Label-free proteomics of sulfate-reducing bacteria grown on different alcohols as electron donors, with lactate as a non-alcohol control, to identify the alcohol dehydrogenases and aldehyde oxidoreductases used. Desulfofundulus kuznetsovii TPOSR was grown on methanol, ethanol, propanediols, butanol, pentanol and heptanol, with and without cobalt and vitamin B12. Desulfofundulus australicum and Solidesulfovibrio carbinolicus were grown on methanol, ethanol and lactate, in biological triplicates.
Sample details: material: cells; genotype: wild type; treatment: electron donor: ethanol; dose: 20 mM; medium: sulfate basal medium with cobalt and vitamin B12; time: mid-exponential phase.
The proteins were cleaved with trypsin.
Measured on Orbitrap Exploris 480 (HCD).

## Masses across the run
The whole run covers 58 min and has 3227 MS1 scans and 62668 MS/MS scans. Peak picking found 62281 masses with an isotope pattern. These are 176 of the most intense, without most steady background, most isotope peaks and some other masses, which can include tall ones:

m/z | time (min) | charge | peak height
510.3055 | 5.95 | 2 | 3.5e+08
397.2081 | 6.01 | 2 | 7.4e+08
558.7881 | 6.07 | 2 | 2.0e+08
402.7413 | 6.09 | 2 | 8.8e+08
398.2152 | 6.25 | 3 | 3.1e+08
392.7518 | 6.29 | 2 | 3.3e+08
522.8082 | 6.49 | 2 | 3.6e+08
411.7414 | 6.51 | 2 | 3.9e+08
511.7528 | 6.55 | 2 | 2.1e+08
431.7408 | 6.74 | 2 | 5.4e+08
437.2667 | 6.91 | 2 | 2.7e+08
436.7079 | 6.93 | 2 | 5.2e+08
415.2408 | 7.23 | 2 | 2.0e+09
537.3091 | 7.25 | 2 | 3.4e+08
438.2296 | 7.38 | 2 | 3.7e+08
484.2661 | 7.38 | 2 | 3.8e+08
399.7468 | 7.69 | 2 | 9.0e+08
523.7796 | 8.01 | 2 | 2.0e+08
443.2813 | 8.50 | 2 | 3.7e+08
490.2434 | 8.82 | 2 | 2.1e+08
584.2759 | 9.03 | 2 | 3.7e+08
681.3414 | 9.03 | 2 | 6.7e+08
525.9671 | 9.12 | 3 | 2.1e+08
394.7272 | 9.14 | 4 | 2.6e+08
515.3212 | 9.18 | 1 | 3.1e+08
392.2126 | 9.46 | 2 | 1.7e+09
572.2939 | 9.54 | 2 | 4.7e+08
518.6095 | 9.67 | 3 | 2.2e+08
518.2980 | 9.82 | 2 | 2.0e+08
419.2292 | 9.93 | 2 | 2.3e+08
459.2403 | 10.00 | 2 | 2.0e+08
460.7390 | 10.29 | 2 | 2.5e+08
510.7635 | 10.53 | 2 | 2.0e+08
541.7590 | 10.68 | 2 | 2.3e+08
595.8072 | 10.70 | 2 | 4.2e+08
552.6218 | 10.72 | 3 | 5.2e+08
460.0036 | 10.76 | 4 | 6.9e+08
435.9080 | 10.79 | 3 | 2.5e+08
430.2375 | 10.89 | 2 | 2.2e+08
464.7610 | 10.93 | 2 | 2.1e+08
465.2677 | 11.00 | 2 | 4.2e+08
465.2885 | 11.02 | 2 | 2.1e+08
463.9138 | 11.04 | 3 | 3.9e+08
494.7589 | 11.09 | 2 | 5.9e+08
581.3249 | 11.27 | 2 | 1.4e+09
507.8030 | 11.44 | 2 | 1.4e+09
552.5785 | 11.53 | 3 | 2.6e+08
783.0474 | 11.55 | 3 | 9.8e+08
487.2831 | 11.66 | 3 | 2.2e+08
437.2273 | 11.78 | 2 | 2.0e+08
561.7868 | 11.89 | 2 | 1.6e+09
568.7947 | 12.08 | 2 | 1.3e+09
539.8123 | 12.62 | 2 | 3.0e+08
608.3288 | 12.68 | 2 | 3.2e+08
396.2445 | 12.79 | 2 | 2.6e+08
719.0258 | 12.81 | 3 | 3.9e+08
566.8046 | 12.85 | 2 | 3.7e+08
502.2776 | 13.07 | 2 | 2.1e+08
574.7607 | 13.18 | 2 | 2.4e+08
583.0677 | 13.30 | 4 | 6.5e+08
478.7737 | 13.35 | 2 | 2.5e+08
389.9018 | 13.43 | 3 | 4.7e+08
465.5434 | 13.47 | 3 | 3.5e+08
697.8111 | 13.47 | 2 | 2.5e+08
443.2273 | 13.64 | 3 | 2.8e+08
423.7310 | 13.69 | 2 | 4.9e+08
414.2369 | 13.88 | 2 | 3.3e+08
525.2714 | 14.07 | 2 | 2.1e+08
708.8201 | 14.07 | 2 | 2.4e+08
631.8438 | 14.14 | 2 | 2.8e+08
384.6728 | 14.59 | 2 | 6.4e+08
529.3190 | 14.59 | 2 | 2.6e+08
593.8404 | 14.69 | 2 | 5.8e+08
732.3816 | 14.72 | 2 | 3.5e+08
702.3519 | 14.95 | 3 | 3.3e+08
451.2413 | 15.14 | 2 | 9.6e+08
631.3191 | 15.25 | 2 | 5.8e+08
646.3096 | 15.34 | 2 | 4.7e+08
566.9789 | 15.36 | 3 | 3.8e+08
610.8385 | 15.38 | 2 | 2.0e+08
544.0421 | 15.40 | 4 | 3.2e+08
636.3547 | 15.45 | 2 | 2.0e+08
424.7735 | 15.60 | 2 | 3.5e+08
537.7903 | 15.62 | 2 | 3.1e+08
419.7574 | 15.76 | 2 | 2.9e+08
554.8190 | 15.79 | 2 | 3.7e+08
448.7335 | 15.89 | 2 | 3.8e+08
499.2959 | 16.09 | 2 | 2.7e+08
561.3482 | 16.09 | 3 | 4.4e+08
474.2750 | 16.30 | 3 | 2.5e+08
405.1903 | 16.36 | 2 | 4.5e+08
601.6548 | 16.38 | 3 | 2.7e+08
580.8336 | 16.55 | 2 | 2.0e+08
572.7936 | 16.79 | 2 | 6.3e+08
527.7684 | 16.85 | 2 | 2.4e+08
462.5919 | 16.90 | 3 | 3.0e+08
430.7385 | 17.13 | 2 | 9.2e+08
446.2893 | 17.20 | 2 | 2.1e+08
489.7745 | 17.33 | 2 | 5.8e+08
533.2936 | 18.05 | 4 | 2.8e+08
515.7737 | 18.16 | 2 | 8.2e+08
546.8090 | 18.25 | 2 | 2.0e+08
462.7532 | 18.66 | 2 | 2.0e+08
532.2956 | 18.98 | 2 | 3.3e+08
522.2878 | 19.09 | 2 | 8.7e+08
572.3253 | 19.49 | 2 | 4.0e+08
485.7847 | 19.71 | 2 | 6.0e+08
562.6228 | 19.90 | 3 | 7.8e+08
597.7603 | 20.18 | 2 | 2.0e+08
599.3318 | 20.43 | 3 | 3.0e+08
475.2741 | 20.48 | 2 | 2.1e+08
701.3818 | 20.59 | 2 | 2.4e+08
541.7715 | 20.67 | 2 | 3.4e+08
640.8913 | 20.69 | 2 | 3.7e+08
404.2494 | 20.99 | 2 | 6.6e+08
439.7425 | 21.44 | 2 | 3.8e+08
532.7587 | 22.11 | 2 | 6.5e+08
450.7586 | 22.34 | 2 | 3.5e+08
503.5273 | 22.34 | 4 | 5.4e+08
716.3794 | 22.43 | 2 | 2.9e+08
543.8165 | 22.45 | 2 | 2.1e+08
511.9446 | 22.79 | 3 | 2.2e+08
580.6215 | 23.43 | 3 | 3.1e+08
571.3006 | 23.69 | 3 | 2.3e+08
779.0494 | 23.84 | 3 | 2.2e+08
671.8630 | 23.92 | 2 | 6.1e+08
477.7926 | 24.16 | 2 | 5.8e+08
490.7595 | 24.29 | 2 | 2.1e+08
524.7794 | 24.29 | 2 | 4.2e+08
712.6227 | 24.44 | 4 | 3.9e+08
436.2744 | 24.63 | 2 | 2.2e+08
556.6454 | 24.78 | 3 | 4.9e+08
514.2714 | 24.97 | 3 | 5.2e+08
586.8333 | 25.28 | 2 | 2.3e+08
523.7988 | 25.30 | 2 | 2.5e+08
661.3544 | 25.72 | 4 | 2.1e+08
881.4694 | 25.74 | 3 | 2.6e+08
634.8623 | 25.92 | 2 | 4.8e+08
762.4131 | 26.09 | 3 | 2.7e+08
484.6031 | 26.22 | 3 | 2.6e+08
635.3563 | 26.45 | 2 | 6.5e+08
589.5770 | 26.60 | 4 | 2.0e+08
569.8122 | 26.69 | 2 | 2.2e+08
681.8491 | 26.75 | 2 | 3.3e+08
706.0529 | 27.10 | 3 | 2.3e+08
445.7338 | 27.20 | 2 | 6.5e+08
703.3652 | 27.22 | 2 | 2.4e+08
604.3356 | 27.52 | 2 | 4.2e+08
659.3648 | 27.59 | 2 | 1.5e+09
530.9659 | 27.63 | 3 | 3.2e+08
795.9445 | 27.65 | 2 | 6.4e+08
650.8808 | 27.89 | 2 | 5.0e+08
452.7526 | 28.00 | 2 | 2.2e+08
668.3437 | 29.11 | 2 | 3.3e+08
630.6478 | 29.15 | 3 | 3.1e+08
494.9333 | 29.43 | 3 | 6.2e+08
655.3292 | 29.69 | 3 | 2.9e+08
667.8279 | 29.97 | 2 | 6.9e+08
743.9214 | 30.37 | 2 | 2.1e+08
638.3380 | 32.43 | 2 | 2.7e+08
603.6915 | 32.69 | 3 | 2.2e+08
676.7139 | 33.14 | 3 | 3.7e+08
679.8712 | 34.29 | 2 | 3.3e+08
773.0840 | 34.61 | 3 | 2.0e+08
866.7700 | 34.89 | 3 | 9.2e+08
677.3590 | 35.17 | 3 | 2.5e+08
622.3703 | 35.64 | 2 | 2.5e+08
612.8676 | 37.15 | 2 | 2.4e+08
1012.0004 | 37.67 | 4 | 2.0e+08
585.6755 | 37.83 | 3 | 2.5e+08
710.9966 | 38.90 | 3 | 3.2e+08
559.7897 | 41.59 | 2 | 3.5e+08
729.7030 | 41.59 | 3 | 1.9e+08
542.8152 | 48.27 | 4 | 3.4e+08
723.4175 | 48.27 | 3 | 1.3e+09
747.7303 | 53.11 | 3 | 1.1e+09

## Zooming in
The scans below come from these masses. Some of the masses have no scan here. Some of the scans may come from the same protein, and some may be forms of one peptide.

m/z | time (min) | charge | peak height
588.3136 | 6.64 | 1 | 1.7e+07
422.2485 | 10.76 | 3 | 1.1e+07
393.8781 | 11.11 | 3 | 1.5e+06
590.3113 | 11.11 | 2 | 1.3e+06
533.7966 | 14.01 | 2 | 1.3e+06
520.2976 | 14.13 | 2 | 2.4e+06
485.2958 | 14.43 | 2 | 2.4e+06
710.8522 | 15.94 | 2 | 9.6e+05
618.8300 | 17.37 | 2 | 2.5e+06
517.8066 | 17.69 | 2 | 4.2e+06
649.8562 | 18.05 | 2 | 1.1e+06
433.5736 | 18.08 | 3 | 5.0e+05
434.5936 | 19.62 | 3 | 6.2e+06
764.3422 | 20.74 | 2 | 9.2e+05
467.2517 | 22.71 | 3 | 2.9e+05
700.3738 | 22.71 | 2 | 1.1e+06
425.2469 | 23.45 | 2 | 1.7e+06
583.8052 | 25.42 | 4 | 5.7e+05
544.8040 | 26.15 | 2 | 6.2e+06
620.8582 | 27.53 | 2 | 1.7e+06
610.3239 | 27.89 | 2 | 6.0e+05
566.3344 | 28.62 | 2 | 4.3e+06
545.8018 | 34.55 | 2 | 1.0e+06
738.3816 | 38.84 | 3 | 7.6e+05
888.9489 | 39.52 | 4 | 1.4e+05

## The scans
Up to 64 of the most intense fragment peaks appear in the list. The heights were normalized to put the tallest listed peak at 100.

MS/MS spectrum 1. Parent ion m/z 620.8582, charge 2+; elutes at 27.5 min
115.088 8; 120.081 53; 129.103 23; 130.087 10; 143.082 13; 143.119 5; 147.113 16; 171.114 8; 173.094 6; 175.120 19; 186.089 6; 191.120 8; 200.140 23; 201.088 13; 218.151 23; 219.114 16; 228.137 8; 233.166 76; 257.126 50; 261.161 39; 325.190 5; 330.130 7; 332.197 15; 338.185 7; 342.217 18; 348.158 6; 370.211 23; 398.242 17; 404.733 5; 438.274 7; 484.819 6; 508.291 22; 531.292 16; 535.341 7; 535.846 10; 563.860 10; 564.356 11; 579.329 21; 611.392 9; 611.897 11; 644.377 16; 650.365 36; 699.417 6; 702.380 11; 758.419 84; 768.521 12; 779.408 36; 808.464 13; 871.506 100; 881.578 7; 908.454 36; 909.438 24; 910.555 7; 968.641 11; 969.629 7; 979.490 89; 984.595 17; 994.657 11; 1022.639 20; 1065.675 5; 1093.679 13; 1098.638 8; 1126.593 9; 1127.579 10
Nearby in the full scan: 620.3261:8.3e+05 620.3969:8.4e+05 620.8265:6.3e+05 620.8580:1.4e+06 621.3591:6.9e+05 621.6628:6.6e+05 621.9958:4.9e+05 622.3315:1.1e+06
Proposed peptides:
#1 AANIININLER	0.99
Peak annotations:
871.506	y7
758.419	y6
257.126	b3
370.211	b4
579.329	b6-H2O
175.120	y1
342.217	a4
984.595	y8
644.377	y5
531.292	y4
143.082	b2
1098.638	y9
115.088	a2
Looks chimeric with: LFAEEAAGLYR, 2+, precursor 620.33. Ions: b2 261.161, b3 332.197, y2 338.185, y4 508.291, y6 650.365, y7 779.408, y8 908.454, y9 979.490

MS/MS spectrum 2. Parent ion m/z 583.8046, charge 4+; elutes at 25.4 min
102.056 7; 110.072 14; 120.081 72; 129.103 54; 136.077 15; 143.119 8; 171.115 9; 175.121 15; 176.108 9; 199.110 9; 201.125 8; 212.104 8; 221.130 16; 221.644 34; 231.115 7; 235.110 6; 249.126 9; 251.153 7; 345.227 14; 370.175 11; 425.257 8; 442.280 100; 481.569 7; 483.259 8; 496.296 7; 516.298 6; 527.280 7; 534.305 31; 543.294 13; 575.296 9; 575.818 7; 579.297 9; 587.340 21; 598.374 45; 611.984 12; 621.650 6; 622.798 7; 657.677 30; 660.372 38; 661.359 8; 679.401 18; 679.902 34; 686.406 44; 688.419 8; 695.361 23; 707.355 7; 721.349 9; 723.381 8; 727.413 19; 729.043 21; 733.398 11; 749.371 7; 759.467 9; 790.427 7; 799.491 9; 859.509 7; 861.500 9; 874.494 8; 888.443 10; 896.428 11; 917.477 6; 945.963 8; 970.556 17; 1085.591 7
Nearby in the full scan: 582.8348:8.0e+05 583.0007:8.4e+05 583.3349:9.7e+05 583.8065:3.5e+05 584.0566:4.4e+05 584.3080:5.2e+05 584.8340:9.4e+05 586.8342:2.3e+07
Proposed peptides:
#1 FTLHYDRDAKPNFEGVPLGR	0.99
Peak annotations:
442.280	y4
120.081	F immonium
598.374	y6
221.644	y4++
657.677	y17+++
695.361	y18+++
729.043	y19+++
727.413	y7
221.130	a2
175.121	y1
136.077	Y immonium
345.227	y3
110.072	H immonium
543.294	y10++
611.984	y16+++
896.428	b15++
249.126	b2
171.115	int. LG
721.349	b12-NH3++
579.297	p-H2O++++
874.494	y8
945.963	b16++
143.119	int. LG-CO
212.104	int. PN
425.257	y4-NH3
231.115	b2-H2O
1085.591	y10
251.153	int. LH
102.056	E immonium
917.477	y16++

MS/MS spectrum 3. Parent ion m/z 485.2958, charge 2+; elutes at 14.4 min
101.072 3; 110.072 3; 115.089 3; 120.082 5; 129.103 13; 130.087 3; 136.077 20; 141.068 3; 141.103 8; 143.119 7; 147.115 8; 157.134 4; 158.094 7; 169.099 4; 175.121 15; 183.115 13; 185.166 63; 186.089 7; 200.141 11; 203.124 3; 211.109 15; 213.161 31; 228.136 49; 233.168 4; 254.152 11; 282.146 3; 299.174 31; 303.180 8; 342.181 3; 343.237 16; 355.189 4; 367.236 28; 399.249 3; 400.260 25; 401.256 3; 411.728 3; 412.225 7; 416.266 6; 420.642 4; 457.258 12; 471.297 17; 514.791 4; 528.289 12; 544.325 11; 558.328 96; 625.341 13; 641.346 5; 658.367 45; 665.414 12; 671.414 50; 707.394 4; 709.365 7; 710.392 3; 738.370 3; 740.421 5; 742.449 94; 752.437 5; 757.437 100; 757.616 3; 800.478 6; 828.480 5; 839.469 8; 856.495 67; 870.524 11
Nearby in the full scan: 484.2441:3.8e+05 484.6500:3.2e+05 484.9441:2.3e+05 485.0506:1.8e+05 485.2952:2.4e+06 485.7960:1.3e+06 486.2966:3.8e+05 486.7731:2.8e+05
Proposed peptides:
#1 INAISAGPVK	0.99
Peak annotations:
558.328	y6
742.449	y8
856.495	y9
671.414	y7
228.136	b2
299.174	b3
400.260	y4
471.297	y5
343.237	y3
211.109	b2-NH3
129.103	y1-H2O
200.141	a2
254.152	int. GPV
147.115	y1
839.469	y9-NH3
186.089	int. NA
158.094	int. NA-CO
130.087	y1-NH3
282.146	b3-NH3
Looks chimeric with: VIVNQLQR, 2+, precursor 485.30. Ions: y1 175.121, b2 213.161, y2 303.180, y3 416.266, y4 544.325, y5 658.367, y6 757.437, y7 870.524

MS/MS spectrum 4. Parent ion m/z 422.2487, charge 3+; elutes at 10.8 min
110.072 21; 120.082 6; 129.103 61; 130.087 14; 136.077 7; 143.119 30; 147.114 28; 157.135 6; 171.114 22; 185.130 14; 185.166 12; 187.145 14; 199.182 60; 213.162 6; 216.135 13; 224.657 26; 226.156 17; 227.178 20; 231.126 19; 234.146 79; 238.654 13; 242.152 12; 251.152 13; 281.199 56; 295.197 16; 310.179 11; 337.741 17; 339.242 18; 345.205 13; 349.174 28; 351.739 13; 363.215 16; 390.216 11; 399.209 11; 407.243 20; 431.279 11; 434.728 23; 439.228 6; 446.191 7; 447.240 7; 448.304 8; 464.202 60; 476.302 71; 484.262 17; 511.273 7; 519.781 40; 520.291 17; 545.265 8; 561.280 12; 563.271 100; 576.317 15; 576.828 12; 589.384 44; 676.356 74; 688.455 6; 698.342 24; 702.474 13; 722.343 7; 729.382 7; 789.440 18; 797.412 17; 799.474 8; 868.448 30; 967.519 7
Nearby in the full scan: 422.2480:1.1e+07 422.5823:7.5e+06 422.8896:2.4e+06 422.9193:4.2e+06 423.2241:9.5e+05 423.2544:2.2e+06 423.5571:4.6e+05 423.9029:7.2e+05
Proposed peptides:
#1 PKHILIVDDSK	0.99
Peak annotations:
563.271	y5
234.146	y2
676.356	y6
476.302	b4
129.103	y1-H2O
199.182	int. IL-CO
464.202	y4
589.384	b5
349.174	y3
147.114	y1
110.072	H immonium
227.178	int. IL
789.440	y7
520.291	y9++
226.156	b2
363.215	b3
295.197	b5++
130.087	y1-NH3
238.654	b4++
702.474	b6
251.152	int. HI
345.205	b3-H2O
351.739	b6++
216.135	y2-H2O
185.166	int. IV-CO
448.304	a4
545.265	y5-H2O
446.191	y4-H2O
213.162	int. IV

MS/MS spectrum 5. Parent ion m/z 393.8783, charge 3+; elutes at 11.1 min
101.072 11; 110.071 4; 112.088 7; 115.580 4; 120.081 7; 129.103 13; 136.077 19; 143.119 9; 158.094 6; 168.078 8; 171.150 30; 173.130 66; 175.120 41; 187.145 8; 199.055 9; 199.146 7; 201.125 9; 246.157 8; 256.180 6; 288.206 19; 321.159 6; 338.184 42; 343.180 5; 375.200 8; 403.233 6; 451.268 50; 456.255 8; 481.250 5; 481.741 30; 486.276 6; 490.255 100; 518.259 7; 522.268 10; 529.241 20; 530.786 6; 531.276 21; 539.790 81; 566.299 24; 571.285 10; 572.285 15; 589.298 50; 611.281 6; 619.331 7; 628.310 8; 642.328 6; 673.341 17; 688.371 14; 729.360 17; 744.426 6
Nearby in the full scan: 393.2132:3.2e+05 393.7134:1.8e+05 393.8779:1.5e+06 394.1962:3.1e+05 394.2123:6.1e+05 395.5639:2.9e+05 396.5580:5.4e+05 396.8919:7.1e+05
Proposed peptides:
#1 TVREQDLYR	0.99
Peak annotations:
490.255	y7++
539.790	y8++
173.130	a2
451.268	y3
338.184	y2
175.120	y1
481.741	y7-NH3++
566.299	y4
531.276	y8-NH3++
529.241	int. REQD
136.077	Y immonium
729.360	b6
101.072	Q immonium
201.125	b2
112.088	R-NH3 immonium
486.276	b4
158.094	y1-NH3
256.180	int. VR
530.786	y8-H2O++
321.159	y2-NH3
481.250	y7-H2O++

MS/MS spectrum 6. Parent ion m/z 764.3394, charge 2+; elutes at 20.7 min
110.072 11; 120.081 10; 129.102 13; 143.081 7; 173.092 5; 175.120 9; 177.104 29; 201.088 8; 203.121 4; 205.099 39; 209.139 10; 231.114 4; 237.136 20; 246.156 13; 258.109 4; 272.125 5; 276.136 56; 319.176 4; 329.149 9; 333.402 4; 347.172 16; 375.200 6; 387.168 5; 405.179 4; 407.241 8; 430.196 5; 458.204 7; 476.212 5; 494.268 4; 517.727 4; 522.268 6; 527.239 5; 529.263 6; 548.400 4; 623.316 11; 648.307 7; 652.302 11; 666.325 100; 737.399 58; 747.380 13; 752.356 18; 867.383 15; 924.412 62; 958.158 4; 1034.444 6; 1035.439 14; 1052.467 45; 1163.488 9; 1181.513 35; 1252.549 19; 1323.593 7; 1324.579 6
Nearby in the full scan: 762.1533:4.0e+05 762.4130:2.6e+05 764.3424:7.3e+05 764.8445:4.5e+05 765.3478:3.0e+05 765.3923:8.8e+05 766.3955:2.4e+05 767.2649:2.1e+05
Proposed peptides:
#1 GFAAEQGDETFEAR	0.90
Peak annotations:
924.412	y8
276.136	b3
1052.467	y9
205.099	b2
1181.513	y10
177.104	a2
1252.549	y11
752.356	y6
347.172	b4
867.383	y7
1035.439	y9-NH3
246.156	y2
623.316	y5
120.081	F immonium
175.120	y1
1163.488	y10-H2O
329.149	int. AEQ
201.088	int. AE
458.204	b5-H2O
1323.593	y12
143.081	int. AA
522.268	y4
1034.444	y9-H2O
375.200	y3
476.212	b5
272.125	int. AAE
173.092	int. AE-CO
258.109	int. EQ
517.727	y9-H2O++
319.176	a4

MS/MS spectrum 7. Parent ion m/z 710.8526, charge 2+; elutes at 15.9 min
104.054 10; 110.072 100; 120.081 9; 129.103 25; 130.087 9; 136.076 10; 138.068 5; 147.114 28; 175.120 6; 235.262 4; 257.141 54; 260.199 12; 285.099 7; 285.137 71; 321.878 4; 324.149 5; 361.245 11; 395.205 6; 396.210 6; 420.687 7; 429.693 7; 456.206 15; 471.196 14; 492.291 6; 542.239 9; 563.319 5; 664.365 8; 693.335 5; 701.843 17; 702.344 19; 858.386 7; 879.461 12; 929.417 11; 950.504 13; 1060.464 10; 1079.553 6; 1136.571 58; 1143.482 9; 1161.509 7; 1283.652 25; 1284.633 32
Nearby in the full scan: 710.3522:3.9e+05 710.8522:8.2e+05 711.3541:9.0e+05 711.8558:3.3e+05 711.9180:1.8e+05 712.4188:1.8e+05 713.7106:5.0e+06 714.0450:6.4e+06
Proposed peptides:
#1 HFGEASQTAMTLK	0.99
Peak annotations:
110.072	H immonium
285.137	b2
1136.571	y11
257.141	a2
147.114	y1
129.103	y1-H2O
1283.652	y12
702.344	p-NH3++
701.843	p-H2O++
456.206	b9-H2O++
471.196	b4
950.504	y9
260.199	y2
879.461	y8
929.417	b9
361.245	y3
1060.464	b10
104.054	M immonium
130.087	y1-NH3
120.081	F immonium
1143.482	b11-H2O
542.239	b5
664.365	y6
1161.509	b11
429.693	b8++
858.386	b8
420.687	b8-H2O++
1079.553	y10
492.291	y4
563.319	y5
324.149	b3-H2O

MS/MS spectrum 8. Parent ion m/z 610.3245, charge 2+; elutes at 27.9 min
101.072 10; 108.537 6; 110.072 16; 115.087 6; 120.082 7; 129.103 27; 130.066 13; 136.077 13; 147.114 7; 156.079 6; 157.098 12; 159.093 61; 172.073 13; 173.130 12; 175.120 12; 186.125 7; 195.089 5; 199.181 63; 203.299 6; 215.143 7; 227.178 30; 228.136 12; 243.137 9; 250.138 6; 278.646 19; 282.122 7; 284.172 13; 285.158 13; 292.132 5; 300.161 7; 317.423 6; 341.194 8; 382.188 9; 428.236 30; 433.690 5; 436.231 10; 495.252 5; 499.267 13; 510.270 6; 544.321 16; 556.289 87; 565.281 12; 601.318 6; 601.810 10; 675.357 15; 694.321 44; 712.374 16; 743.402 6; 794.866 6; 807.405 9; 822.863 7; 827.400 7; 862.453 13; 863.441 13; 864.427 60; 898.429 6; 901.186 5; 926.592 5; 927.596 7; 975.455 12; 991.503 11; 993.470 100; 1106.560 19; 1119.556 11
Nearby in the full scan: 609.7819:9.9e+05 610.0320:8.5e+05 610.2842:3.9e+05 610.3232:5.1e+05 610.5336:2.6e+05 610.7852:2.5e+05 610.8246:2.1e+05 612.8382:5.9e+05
Proposed peptides:
#1 ILEGIEENFR	0.99
Peak annotations:
993.470	y8
199.181	a2
864.427	y7
694.321	y5
227.178	b2
1106.560	y9
975.455	y8-H2O
565.281	y4
175.120	y1
601.810	p-NH3++
436.231	y3
807.405	y6
300.161	int. LEG
120.082	F immonium
601.318	p-H2O++

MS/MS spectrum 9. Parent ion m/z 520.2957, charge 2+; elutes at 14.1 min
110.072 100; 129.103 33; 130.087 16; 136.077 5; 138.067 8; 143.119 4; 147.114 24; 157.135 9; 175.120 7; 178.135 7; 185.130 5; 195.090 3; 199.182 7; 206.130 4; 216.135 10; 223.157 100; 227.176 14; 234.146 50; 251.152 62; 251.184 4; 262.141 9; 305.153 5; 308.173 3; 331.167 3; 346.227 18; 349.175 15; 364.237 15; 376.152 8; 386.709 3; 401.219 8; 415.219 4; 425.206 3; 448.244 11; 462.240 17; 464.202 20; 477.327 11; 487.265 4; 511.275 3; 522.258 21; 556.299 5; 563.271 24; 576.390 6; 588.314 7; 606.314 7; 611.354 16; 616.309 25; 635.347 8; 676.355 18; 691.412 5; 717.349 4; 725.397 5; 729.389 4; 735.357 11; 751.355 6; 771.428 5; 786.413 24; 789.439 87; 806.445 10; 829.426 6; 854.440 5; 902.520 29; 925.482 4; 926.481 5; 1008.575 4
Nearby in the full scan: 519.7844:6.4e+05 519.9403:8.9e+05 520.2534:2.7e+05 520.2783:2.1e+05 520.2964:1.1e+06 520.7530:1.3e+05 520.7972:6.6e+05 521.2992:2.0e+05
Relative to scan 4, this peptide measures about 225.15 Da lighter. Recurring here: that scan's y1, y2, y3, y4, y5, y6 and y7. Shifted by that mass: that scan's b4 to 251.152 (b2 here), b5 to 364.237 (b3 here).
Proposed peptides:
#1 HILIVDDSK	0.99
Peak annotations:
110.072	H immonium
223.157	a2
789.439	y7
251.152	b2
234.146	y2
129.103	y1-H2O
902.520	y8
147.114	y1
563.271	y5
464.202	y4
346.227	b3-H2O
676.355	y6
130.087	y1-NH3
364.237	b3
349.175	y3
227.176	int. IL
216.135	y2-H2O
806.445	b7
199.182	int. IL-CO
576.390	b5
771.428	y7-H2O
691.412	b6
386.709	y7-NH3++
331.167	y3-H2O
Looks chimeric with: RTATGEIGHLPYDK, 3+, precursor 519.94. Ions: y2 262.141, y3 425.206, b5 487.265, y4 522.258, b6 616.309, y5 635.347, b7 729.389, b8 786.413, y7 829.426

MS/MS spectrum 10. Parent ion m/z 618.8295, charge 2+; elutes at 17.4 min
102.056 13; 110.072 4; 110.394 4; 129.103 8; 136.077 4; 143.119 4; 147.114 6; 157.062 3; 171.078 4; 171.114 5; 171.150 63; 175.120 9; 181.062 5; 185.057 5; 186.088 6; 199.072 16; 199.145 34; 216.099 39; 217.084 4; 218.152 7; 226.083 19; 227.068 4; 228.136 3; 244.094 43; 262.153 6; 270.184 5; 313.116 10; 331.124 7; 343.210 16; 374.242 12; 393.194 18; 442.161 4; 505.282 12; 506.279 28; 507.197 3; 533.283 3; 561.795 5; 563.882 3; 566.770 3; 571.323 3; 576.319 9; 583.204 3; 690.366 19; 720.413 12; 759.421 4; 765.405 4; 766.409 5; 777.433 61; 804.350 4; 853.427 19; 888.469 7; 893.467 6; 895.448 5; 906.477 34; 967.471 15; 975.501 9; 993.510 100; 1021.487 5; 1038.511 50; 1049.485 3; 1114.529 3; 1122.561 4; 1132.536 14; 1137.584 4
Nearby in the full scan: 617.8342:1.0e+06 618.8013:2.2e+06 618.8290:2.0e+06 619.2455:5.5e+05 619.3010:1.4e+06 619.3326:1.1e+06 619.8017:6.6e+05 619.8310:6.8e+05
Proposed peptides:
#1 VVANYNAMGVAK	0.99
Peak annotations:
171.150	a2
1038.511	y10
199.145	b2
690.366	y7
853.427	y8
967.471	y9
374.242	y4
505.282	y5
576.319	y6
129.103	y1-H2O
218.152	y2
147.114	y1
1021.487	y10-NH3
270.184	b3
136.077	Y immonium
1137.584	y11
228.136	int. GVA
Looks chimeric with: NESEGTIIMSR, 2+, precursor 618.80. Ions: y1 175.120, b2 244.094, y2 262.153, b3 331.124, y3 393.194, y4 506.279, y6 720.413, y7 777.433, y8 906.477, y9 993.510

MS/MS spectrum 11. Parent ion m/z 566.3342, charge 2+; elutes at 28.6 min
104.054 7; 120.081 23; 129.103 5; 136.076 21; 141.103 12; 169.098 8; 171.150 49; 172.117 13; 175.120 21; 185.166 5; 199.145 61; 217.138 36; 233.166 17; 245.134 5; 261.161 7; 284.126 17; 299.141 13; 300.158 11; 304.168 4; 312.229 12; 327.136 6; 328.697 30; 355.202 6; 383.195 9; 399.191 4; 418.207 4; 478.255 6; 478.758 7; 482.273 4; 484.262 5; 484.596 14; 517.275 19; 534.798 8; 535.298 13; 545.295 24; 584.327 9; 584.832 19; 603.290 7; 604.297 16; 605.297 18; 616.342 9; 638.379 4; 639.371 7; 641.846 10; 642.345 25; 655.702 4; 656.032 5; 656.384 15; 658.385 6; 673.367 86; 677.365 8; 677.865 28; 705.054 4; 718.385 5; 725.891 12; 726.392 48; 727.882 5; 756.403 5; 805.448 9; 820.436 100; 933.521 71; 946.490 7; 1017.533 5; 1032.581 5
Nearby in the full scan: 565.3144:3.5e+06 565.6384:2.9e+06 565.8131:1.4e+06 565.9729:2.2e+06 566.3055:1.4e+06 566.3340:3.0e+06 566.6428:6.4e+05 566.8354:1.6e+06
Proposed peptides:
#1 VVIFGVVNER	0.99
Peak annotations:
820.436	y7
673.367	y6
933.521	y8
199.145	b2
171.150	a2
120.081	F immonium
175.120	y1
517.275	y4
233.166	int. IF-CO
312.229	b3
616.342	y5
261.161	int. IF
1032.581	y9
304.168	int. FGV
418.207	y3

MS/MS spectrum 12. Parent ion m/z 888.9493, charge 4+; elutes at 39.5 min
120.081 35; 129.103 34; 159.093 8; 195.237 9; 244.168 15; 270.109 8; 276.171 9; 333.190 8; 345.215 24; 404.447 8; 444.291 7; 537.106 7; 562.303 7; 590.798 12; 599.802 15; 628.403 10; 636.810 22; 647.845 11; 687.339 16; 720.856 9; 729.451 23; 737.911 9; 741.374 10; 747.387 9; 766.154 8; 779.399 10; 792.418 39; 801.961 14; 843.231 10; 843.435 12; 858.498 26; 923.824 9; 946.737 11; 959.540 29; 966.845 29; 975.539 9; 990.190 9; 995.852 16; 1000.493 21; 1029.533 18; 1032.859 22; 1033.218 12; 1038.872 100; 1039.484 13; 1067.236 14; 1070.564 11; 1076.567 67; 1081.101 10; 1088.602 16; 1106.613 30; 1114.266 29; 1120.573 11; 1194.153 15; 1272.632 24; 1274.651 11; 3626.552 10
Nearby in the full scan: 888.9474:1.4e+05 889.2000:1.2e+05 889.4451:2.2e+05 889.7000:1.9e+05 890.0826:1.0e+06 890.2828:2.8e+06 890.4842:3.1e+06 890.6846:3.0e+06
Proposed peptides:
#1 IHQYQALQDTLELGEETPITPGDFHSIWGTR	0.90
Peak annotations:
792.418	y14++
120.081	F immonium
1272.632	y11
636.810	y11++
1000.493	y18++
687.339	y12++
599.802	b10++
590.798	b10-H2O++
741.374	b6
720.856	b12++
276.171	y2
270.109	int. PGD
333.190	y3
159.093	W immonium

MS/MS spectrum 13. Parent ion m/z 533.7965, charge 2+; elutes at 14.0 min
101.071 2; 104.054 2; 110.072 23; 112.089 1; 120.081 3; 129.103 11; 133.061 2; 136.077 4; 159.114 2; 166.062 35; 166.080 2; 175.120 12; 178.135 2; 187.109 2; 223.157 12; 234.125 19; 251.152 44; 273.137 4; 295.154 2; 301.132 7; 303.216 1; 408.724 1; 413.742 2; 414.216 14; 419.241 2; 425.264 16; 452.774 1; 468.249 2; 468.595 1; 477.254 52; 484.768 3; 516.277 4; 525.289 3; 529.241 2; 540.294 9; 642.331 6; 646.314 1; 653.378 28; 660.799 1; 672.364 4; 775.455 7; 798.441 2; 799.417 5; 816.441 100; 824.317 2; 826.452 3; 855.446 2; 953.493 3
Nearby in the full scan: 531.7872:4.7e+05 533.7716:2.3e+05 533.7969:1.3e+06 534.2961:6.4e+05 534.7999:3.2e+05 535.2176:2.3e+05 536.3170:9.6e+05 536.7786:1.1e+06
Proposed peptides:
#1 IHYIDLHR	0.99
Peak annotations:
816.441	y6
477.254	y7++
251.152	b2
653.378	y5
110.072	H immonium
425.264	y3
414.216	b3
175.120	y1
223.157	a2
540.294	y4
301.132	int. HY
642.331	b5
799.417	y6-NH3
273.137	int. HY-CO
136.077	Y immonium
953.493	y7
468.249	y7-H2O++
529.241	int. HYID
295.154	y2-NH3
408.724	y6++
112.089	R-NH3 immonium

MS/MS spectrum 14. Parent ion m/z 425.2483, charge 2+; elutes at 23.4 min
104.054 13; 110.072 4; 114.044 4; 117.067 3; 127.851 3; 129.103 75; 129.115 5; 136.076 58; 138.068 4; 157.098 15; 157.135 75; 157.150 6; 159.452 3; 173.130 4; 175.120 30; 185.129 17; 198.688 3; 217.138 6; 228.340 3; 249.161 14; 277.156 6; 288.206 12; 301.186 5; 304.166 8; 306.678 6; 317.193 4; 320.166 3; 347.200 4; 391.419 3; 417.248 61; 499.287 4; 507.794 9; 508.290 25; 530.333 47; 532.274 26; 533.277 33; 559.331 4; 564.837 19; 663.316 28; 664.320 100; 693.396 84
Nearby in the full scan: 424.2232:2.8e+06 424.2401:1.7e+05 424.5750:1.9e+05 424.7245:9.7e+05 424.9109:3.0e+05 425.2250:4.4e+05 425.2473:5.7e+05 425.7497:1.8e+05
Proposed peptides:
#1 GVYLLER	0.98
Peak annotations:
693.396	y5
129.103	a2
417.248	y3
136.076	Y immonium
530.333	y4
175.120	y1
157.098	b2
249.161	int. YL-CO
304.166	y2
277.156	int. YL
129.115	R immonium
347.200	y5++
320.166	b3

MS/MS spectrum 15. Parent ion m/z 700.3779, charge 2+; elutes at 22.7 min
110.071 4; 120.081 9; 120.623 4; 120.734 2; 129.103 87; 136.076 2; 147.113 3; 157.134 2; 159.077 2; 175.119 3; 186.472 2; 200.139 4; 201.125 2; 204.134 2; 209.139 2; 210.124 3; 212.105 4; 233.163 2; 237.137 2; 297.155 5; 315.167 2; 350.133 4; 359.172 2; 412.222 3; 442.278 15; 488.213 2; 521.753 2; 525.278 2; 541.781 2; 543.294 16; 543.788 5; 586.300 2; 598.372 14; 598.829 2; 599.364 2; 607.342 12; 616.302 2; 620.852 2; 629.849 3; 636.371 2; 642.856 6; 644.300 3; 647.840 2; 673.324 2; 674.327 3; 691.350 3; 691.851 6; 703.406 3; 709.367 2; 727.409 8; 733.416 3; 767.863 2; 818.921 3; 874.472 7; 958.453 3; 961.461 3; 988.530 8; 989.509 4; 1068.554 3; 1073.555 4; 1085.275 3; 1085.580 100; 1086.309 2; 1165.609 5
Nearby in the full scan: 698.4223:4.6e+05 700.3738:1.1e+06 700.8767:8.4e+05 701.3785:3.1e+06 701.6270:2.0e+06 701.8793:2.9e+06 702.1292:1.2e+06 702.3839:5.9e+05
Against scan 2, this peptide measures about 932.45 Da lighter. Shared peaks include scan 2's y1, y4, y6, y7, y10 and y10++.
Proposed peptides:
#1 DAKPNFEGVPLGR	0.99
Peak annotations:
1085.580	y10
543.294	y10++
442.278	y4
598.372	y6
607.342	y11++
120.081	F immonium
727.409	y7
988.530	y9
874.472	y8
642.856	y12++
691.851	p-NH3++
297.155	b3-H2O
200.139	int. AK
212.105	int. PN
1068.554	y10-NH3
175.119	y1
958.453	b9
412.222	b4
673.324	b6
315.167	b3
159.077	a2
359.172	int. PNF
598.829	y11-NH3++
488.213	int. PNFE

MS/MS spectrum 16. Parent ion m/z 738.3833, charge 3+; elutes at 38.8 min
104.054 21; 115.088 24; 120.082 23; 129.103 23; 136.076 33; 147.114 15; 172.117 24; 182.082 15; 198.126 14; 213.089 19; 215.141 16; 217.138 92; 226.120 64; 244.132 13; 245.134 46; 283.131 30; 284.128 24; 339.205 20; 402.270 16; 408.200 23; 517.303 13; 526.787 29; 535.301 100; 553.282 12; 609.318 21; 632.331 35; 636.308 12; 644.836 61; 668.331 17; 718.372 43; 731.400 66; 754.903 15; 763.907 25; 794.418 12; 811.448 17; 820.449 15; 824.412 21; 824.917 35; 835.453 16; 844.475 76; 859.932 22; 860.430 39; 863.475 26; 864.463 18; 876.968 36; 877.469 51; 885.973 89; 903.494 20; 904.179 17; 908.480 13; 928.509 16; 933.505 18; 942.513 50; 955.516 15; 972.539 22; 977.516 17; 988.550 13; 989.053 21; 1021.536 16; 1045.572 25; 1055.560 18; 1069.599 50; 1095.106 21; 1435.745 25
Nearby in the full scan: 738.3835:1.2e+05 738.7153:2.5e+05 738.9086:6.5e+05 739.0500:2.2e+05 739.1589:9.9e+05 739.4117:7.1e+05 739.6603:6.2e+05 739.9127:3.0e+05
Proposed peptides:
#1 AAGHAGRPWEALAFPDAVLTY	0.90
Peak annotations:
644.836	b13++
718.372	b8
860.430	b17++ isotope
824.917	b16++ isotope
136.076	Y immonium
283.131	y2
1435.745	b14
115.088	a2
408.200	b5
120.082	F immonium
859.932	b17++
609.318	b12++
824.412	b16++
182.082	y1
Looks chimeric with: MLYLDKVNPADRPGVTIPQLVDDLAAK, 4+, precursor 738.91. Ions: y1 147.114, b2 245.134, y5 517.303, y6 632.331, b5 636.308, y7 731.400, b7 863.475, y9 972.539, b8 977.516, y10 1069.599

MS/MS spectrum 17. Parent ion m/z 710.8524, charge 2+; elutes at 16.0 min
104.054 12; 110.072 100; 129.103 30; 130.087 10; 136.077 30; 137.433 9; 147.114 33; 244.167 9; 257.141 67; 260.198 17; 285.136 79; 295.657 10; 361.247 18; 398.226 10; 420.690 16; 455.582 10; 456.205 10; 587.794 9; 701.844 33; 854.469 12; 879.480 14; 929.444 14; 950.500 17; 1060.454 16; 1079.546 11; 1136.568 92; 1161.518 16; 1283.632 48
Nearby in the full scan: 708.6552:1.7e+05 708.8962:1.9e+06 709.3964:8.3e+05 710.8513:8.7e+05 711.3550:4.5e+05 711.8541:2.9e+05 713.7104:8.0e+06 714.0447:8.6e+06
The same precursor as scan 7 and at about the same time. Recurring here: scan 7's b10, y1, y2, y3, y9, y10, y11 and y12.
Proposed peptides:
#1 HFGEASQTAMTLK	0.99
Peak annotations:
110.072	H immonium
1136.568	y11
285.136	b2
257.141	a2
1283.632	y12
147.114	y1
701.844	p-H2O++
129.103	y1-H2O
361.247	y3
260.198	y2
950.500	y9
420.690	b8-H2O++
1060.454	b10
104.054	M immonium
1079.546	y10
456.205	b9-H2O++
130.087	y1-NH3

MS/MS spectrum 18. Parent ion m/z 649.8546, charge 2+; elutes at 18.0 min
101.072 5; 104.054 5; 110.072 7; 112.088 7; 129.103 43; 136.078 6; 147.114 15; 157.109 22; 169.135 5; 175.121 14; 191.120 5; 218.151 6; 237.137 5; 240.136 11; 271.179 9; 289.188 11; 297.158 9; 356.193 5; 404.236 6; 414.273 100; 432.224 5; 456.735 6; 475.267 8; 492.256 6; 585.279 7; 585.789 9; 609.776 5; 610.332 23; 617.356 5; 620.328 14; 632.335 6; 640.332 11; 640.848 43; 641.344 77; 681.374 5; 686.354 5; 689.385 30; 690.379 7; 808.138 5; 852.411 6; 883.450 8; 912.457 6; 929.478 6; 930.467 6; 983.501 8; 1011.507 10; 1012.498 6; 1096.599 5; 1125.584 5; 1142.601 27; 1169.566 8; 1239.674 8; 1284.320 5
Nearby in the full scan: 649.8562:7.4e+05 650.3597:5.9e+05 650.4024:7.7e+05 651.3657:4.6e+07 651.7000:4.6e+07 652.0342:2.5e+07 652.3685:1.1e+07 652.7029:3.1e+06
Proposed peptides:
#1 RPVAADAMAQLR	0.99
Peak annotations:
641.344	p-NH3++
640.848	p-H2O++
689.385	y6
1142.601	y11
610.332	b6
157.109	y1-H2O
175.121	y1
1011.507	b10
271.179	y2-NH3
297.158	b6-NH3++
883.450	b9
112.088	R-NH3 immonium
1125.584	y11-NH3
104.054	M immonium
681.374	b7
237.137	b2-NH3
101.072	Q immonium

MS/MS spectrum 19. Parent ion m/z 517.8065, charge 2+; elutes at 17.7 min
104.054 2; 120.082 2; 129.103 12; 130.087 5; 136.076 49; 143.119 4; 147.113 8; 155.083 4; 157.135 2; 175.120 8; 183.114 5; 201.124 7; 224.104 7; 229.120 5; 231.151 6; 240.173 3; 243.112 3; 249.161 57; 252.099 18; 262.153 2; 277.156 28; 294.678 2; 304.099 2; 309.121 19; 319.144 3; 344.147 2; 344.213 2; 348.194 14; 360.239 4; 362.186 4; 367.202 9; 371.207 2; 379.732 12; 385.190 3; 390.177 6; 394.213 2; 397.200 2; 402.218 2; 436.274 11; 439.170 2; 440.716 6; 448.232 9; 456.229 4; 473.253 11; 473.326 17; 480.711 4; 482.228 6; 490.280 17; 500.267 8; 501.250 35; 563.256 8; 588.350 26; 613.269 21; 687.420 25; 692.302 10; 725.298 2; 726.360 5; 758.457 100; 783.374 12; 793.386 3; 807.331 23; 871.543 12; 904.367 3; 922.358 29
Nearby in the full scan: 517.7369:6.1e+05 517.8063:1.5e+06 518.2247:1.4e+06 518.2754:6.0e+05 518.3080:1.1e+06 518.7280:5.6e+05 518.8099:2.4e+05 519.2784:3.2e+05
Proposed peptides:
#1 YLAVDLGKR	0.99
Peak annotations:
758.457	y7
249.161	a2
136.076	Y immonium
277.156	b2
588.350	y5
687.420	y6
473.326	y4
348.194	b3
871.543	y8
379.732	y7++
436.274	y8++
175.120	y1
201.124	int. DL-CO
229.120	int. DL
360.239	y3
344.213	y6++
294.678	y5++

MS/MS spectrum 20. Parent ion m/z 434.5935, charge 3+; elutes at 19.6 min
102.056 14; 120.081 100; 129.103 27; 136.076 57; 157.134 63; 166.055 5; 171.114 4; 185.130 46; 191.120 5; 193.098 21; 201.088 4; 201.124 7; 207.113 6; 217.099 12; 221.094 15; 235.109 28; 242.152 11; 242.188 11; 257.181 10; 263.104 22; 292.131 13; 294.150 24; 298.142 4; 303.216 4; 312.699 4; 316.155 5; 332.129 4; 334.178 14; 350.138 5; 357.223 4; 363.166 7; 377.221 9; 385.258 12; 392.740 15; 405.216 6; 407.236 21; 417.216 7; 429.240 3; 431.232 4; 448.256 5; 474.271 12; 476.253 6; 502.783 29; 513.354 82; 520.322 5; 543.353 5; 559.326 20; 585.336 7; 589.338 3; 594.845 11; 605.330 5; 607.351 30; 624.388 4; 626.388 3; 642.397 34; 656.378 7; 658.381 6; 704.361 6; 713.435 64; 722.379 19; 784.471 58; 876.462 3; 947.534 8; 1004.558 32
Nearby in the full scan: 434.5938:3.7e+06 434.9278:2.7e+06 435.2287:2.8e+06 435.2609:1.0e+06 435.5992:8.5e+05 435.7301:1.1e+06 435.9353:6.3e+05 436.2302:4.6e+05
Proposed peptides:
#1 LALGYAAEPIRK	0.99
Peak annotations:
513.354	y4
713.435	y6
157.134	a2
784.471	y7
136.076	Y immonium
185.130	b2
642.397	y5
1004.558	y9
502.783	y9++
235.109	int. YA
129.103	y1-H2O
193.098	int. GY-CO
559.326	y10++
221.094	int. GY
392.740	y7++
334.178	int. LGY
102.056	E immonium
292.131	int. GYA
474.271	y8++
242.152	int. ALG
594.845	y11++
257.181	y4++
947.534	y8
363.166	int. GYAA
405.216	int. ALGY
207.113	int. YA-CO
171.114	int. LG
303.216	y2
312.699	y5-H2O++
624.388	y5-H2O
357.223	y6++
298.142	int. AEP
201.088	int. AE
589.338	b6
Looks chimeric with: FDSIIKM[+15.9949], 2+, precursor 435.23. Ions: y1 166.055, b2 263.104, y2 294.150, b3 350.138, y3 407.236, y4 520.322, y5 607.351, y6 722.379

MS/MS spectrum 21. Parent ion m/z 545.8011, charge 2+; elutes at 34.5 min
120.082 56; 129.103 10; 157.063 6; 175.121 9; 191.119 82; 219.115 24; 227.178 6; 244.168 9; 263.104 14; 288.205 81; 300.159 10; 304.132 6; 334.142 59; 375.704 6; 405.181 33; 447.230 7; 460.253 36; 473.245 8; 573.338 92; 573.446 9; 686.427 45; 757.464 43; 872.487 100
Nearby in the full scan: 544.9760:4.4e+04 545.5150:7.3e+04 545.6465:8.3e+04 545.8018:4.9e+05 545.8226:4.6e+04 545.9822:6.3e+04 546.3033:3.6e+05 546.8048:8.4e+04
Proposed peptides:
#1 AFDAILGDLR	0.99
Peak annotations:
872.487	y8
573.338	y5
191.119	a2
288.205	y2
334.142	b3
120.082	F immonium
686.427	y6
757.464	y7
460.253	y4
405.181	b4
219.115	b2
263.104	int. FD
300.159	int. DAI
175.121	y1
447.230	int. FDAI
227.178	int. IL

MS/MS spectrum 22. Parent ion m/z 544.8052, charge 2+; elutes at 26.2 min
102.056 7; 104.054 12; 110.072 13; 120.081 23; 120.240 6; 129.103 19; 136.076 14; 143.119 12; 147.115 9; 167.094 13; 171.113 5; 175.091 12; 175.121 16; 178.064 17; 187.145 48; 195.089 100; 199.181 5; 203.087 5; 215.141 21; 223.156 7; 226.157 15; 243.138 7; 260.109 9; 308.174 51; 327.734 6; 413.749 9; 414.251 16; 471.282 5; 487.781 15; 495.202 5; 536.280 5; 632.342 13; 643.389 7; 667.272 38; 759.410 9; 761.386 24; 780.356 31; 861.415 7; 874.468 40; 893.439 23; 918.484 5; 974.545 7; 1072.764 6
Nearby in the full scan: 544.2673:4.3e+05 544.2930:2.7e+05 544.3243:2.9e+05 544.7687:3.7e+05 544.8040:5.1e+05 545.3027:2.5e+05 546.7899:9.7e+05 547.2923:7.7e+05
Proposed peptides:
#1 TILETIENR	0.98
Peak annotations:
187.145	a2
874.468	y7
761.386	y6
215.141	b2
175.121	y1
632.342	y5
102.056	E immonium

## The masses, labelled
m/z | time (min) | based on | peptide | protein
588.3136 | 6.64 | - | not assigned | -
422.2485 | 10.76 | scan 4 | PKHILIVDDSK | Response regulator (A0A4P6HHR8)
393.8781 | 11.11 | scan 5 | TVREQDLYR | Response regulator (A0A4P6HHR8)
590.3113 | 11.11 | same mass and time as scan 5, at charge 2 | TVREQDLYR | Response regulator (A0A4P6HHR8)
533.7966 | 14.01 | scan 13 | IHYIDLHR | Phosphate uptake regulator PhoU (A0A4P6HJB1)
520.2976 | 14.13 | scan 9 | HILIVDDSK | Response regulator (A0A4P6HHR8)
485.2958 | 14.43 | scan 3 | INAISAGPVK | Enoyl-[acyl-carrier-protein] reductase [NADH] (A0A4P6HMS4)
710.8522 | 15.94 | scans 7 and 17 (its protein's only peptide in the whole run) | HFGEASQTAMTLK | diguanylate cyclase (A0A4P6HHL2) (rests on one peptide)
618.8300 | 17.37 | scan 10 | VVANYNAMGVAK | Enoyl-[acyl-carrier-protein] reductase [NADH] (A0A4P6HMS4)
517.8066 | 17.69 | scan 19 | YLAVDLGKR | Enoyl-[acyl-carrier-protein] reductase [NADH] (A0A4P6HMS4)
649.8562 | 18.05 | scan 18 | RPVAADAMAQLR | Phosphate uptake regulator PhoU (A0A4P6HJB1)
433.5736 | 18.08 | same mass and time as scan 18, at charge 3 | RPVAADAMAQLR | Phosphate uptake regulator PhoU (A0A4P6HJB1)
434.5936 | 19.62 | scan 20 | LALGYAAEPIRK | Enoyl-[acyl-carrier-protein] reductase [NADH] (A0A4P6HMS4)
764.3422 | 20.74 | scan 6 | GFAAEQGDETFEAR | Phosphate uptake regulator PhoU (A0A4P6HJB1)
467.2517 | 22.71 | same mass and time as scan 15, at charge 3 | DAKPNFEGVPLGR | Uncharacterized protein (A0A4P6HSN0)
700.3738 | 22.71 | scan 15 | DAKPNFEGVPLGR | Uncharacterized protein (A0A4P6HSN0)
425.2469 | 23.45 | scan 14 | GVYLLER | Phosphate uptake regulator PhoU (A0A4P6HJB1)
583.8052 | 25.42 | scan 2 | FTLHYDRDAKPNFEGVPLGR | Uncharacterized protein (A0A4P6HSN0)
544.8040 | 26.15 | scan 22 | TILETIENR | Enoyl-[acyl-carrier-protein] reductase [NADH] (A0A4P6HMS4)
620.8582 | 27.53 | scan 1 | AANIININLER | Phosphate uptake regulator PhoU (A0A4P6HJB1)
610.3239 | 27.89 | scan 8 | ILEGIEENFR | Phosphate uptake regulator PhoU (A0A4P6HJB1)
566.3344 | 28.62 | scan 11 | VVIFGVVNER | Enoyl-[acyl-carrier-protein] reductase [NADH] (A0A4P6HMS4)
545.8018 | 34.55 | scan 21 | AFDAILGDLR | Phosphate uptake regulator PhoU (A0A4P6HJB1)
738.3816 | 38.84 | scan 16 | AAGHAGRPWEALAFPDAVLTY | Phosphate uptake regulator PhoU (A0A4P6HJB1)
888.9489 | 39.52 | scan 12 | IHQYQALQDTLELGEETPITPGDFHSIWGTR | Phosphate uptake regulator PhoU (A0A4P6HJB1)

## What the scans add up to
- Scans 1, 6, 8, 12, 13, 14, 16, 18 and 21: 9 peptides of Phosphate uptake regulator PhoU (C3Y92_05230, A0A4P6HJB1, Solidesulfovibrio carbinolicus). These scans cover residues 3-12, 78-88, 157-166, 209-239, 345-356, 424-431, 475-488 and 517-544 of its 544 residues.
- Scans 2 and 15: 2 peptides of Uncharacterized protein (C3Y92_18605, A0A4P6HSN0, Solidesulfovibrio carbinolicus). These scans cover residues 77-96 of its 172 residues.
- Scans 3, 10, 11, 19, 20 and 22: 6 peptides of Enoyl-[acyl-carrier-protein] reductase [NADH] (C3Y92_12170, A0A4P6HMS4, Solidesulfovibrio carbinolicus). These scans cover residues 8-17, 34-45, 150-161, 170-178, 182-191 and 203-211 of its 254 residues.
- Scans 4, 5 and 9: 3 peptides of Response regulator (C3Y92_05205, A0A4P6HHR8, Solidesulfovibrio carbinolicus). These scans cover residues 2-12 and 68-76 of its 122 residues.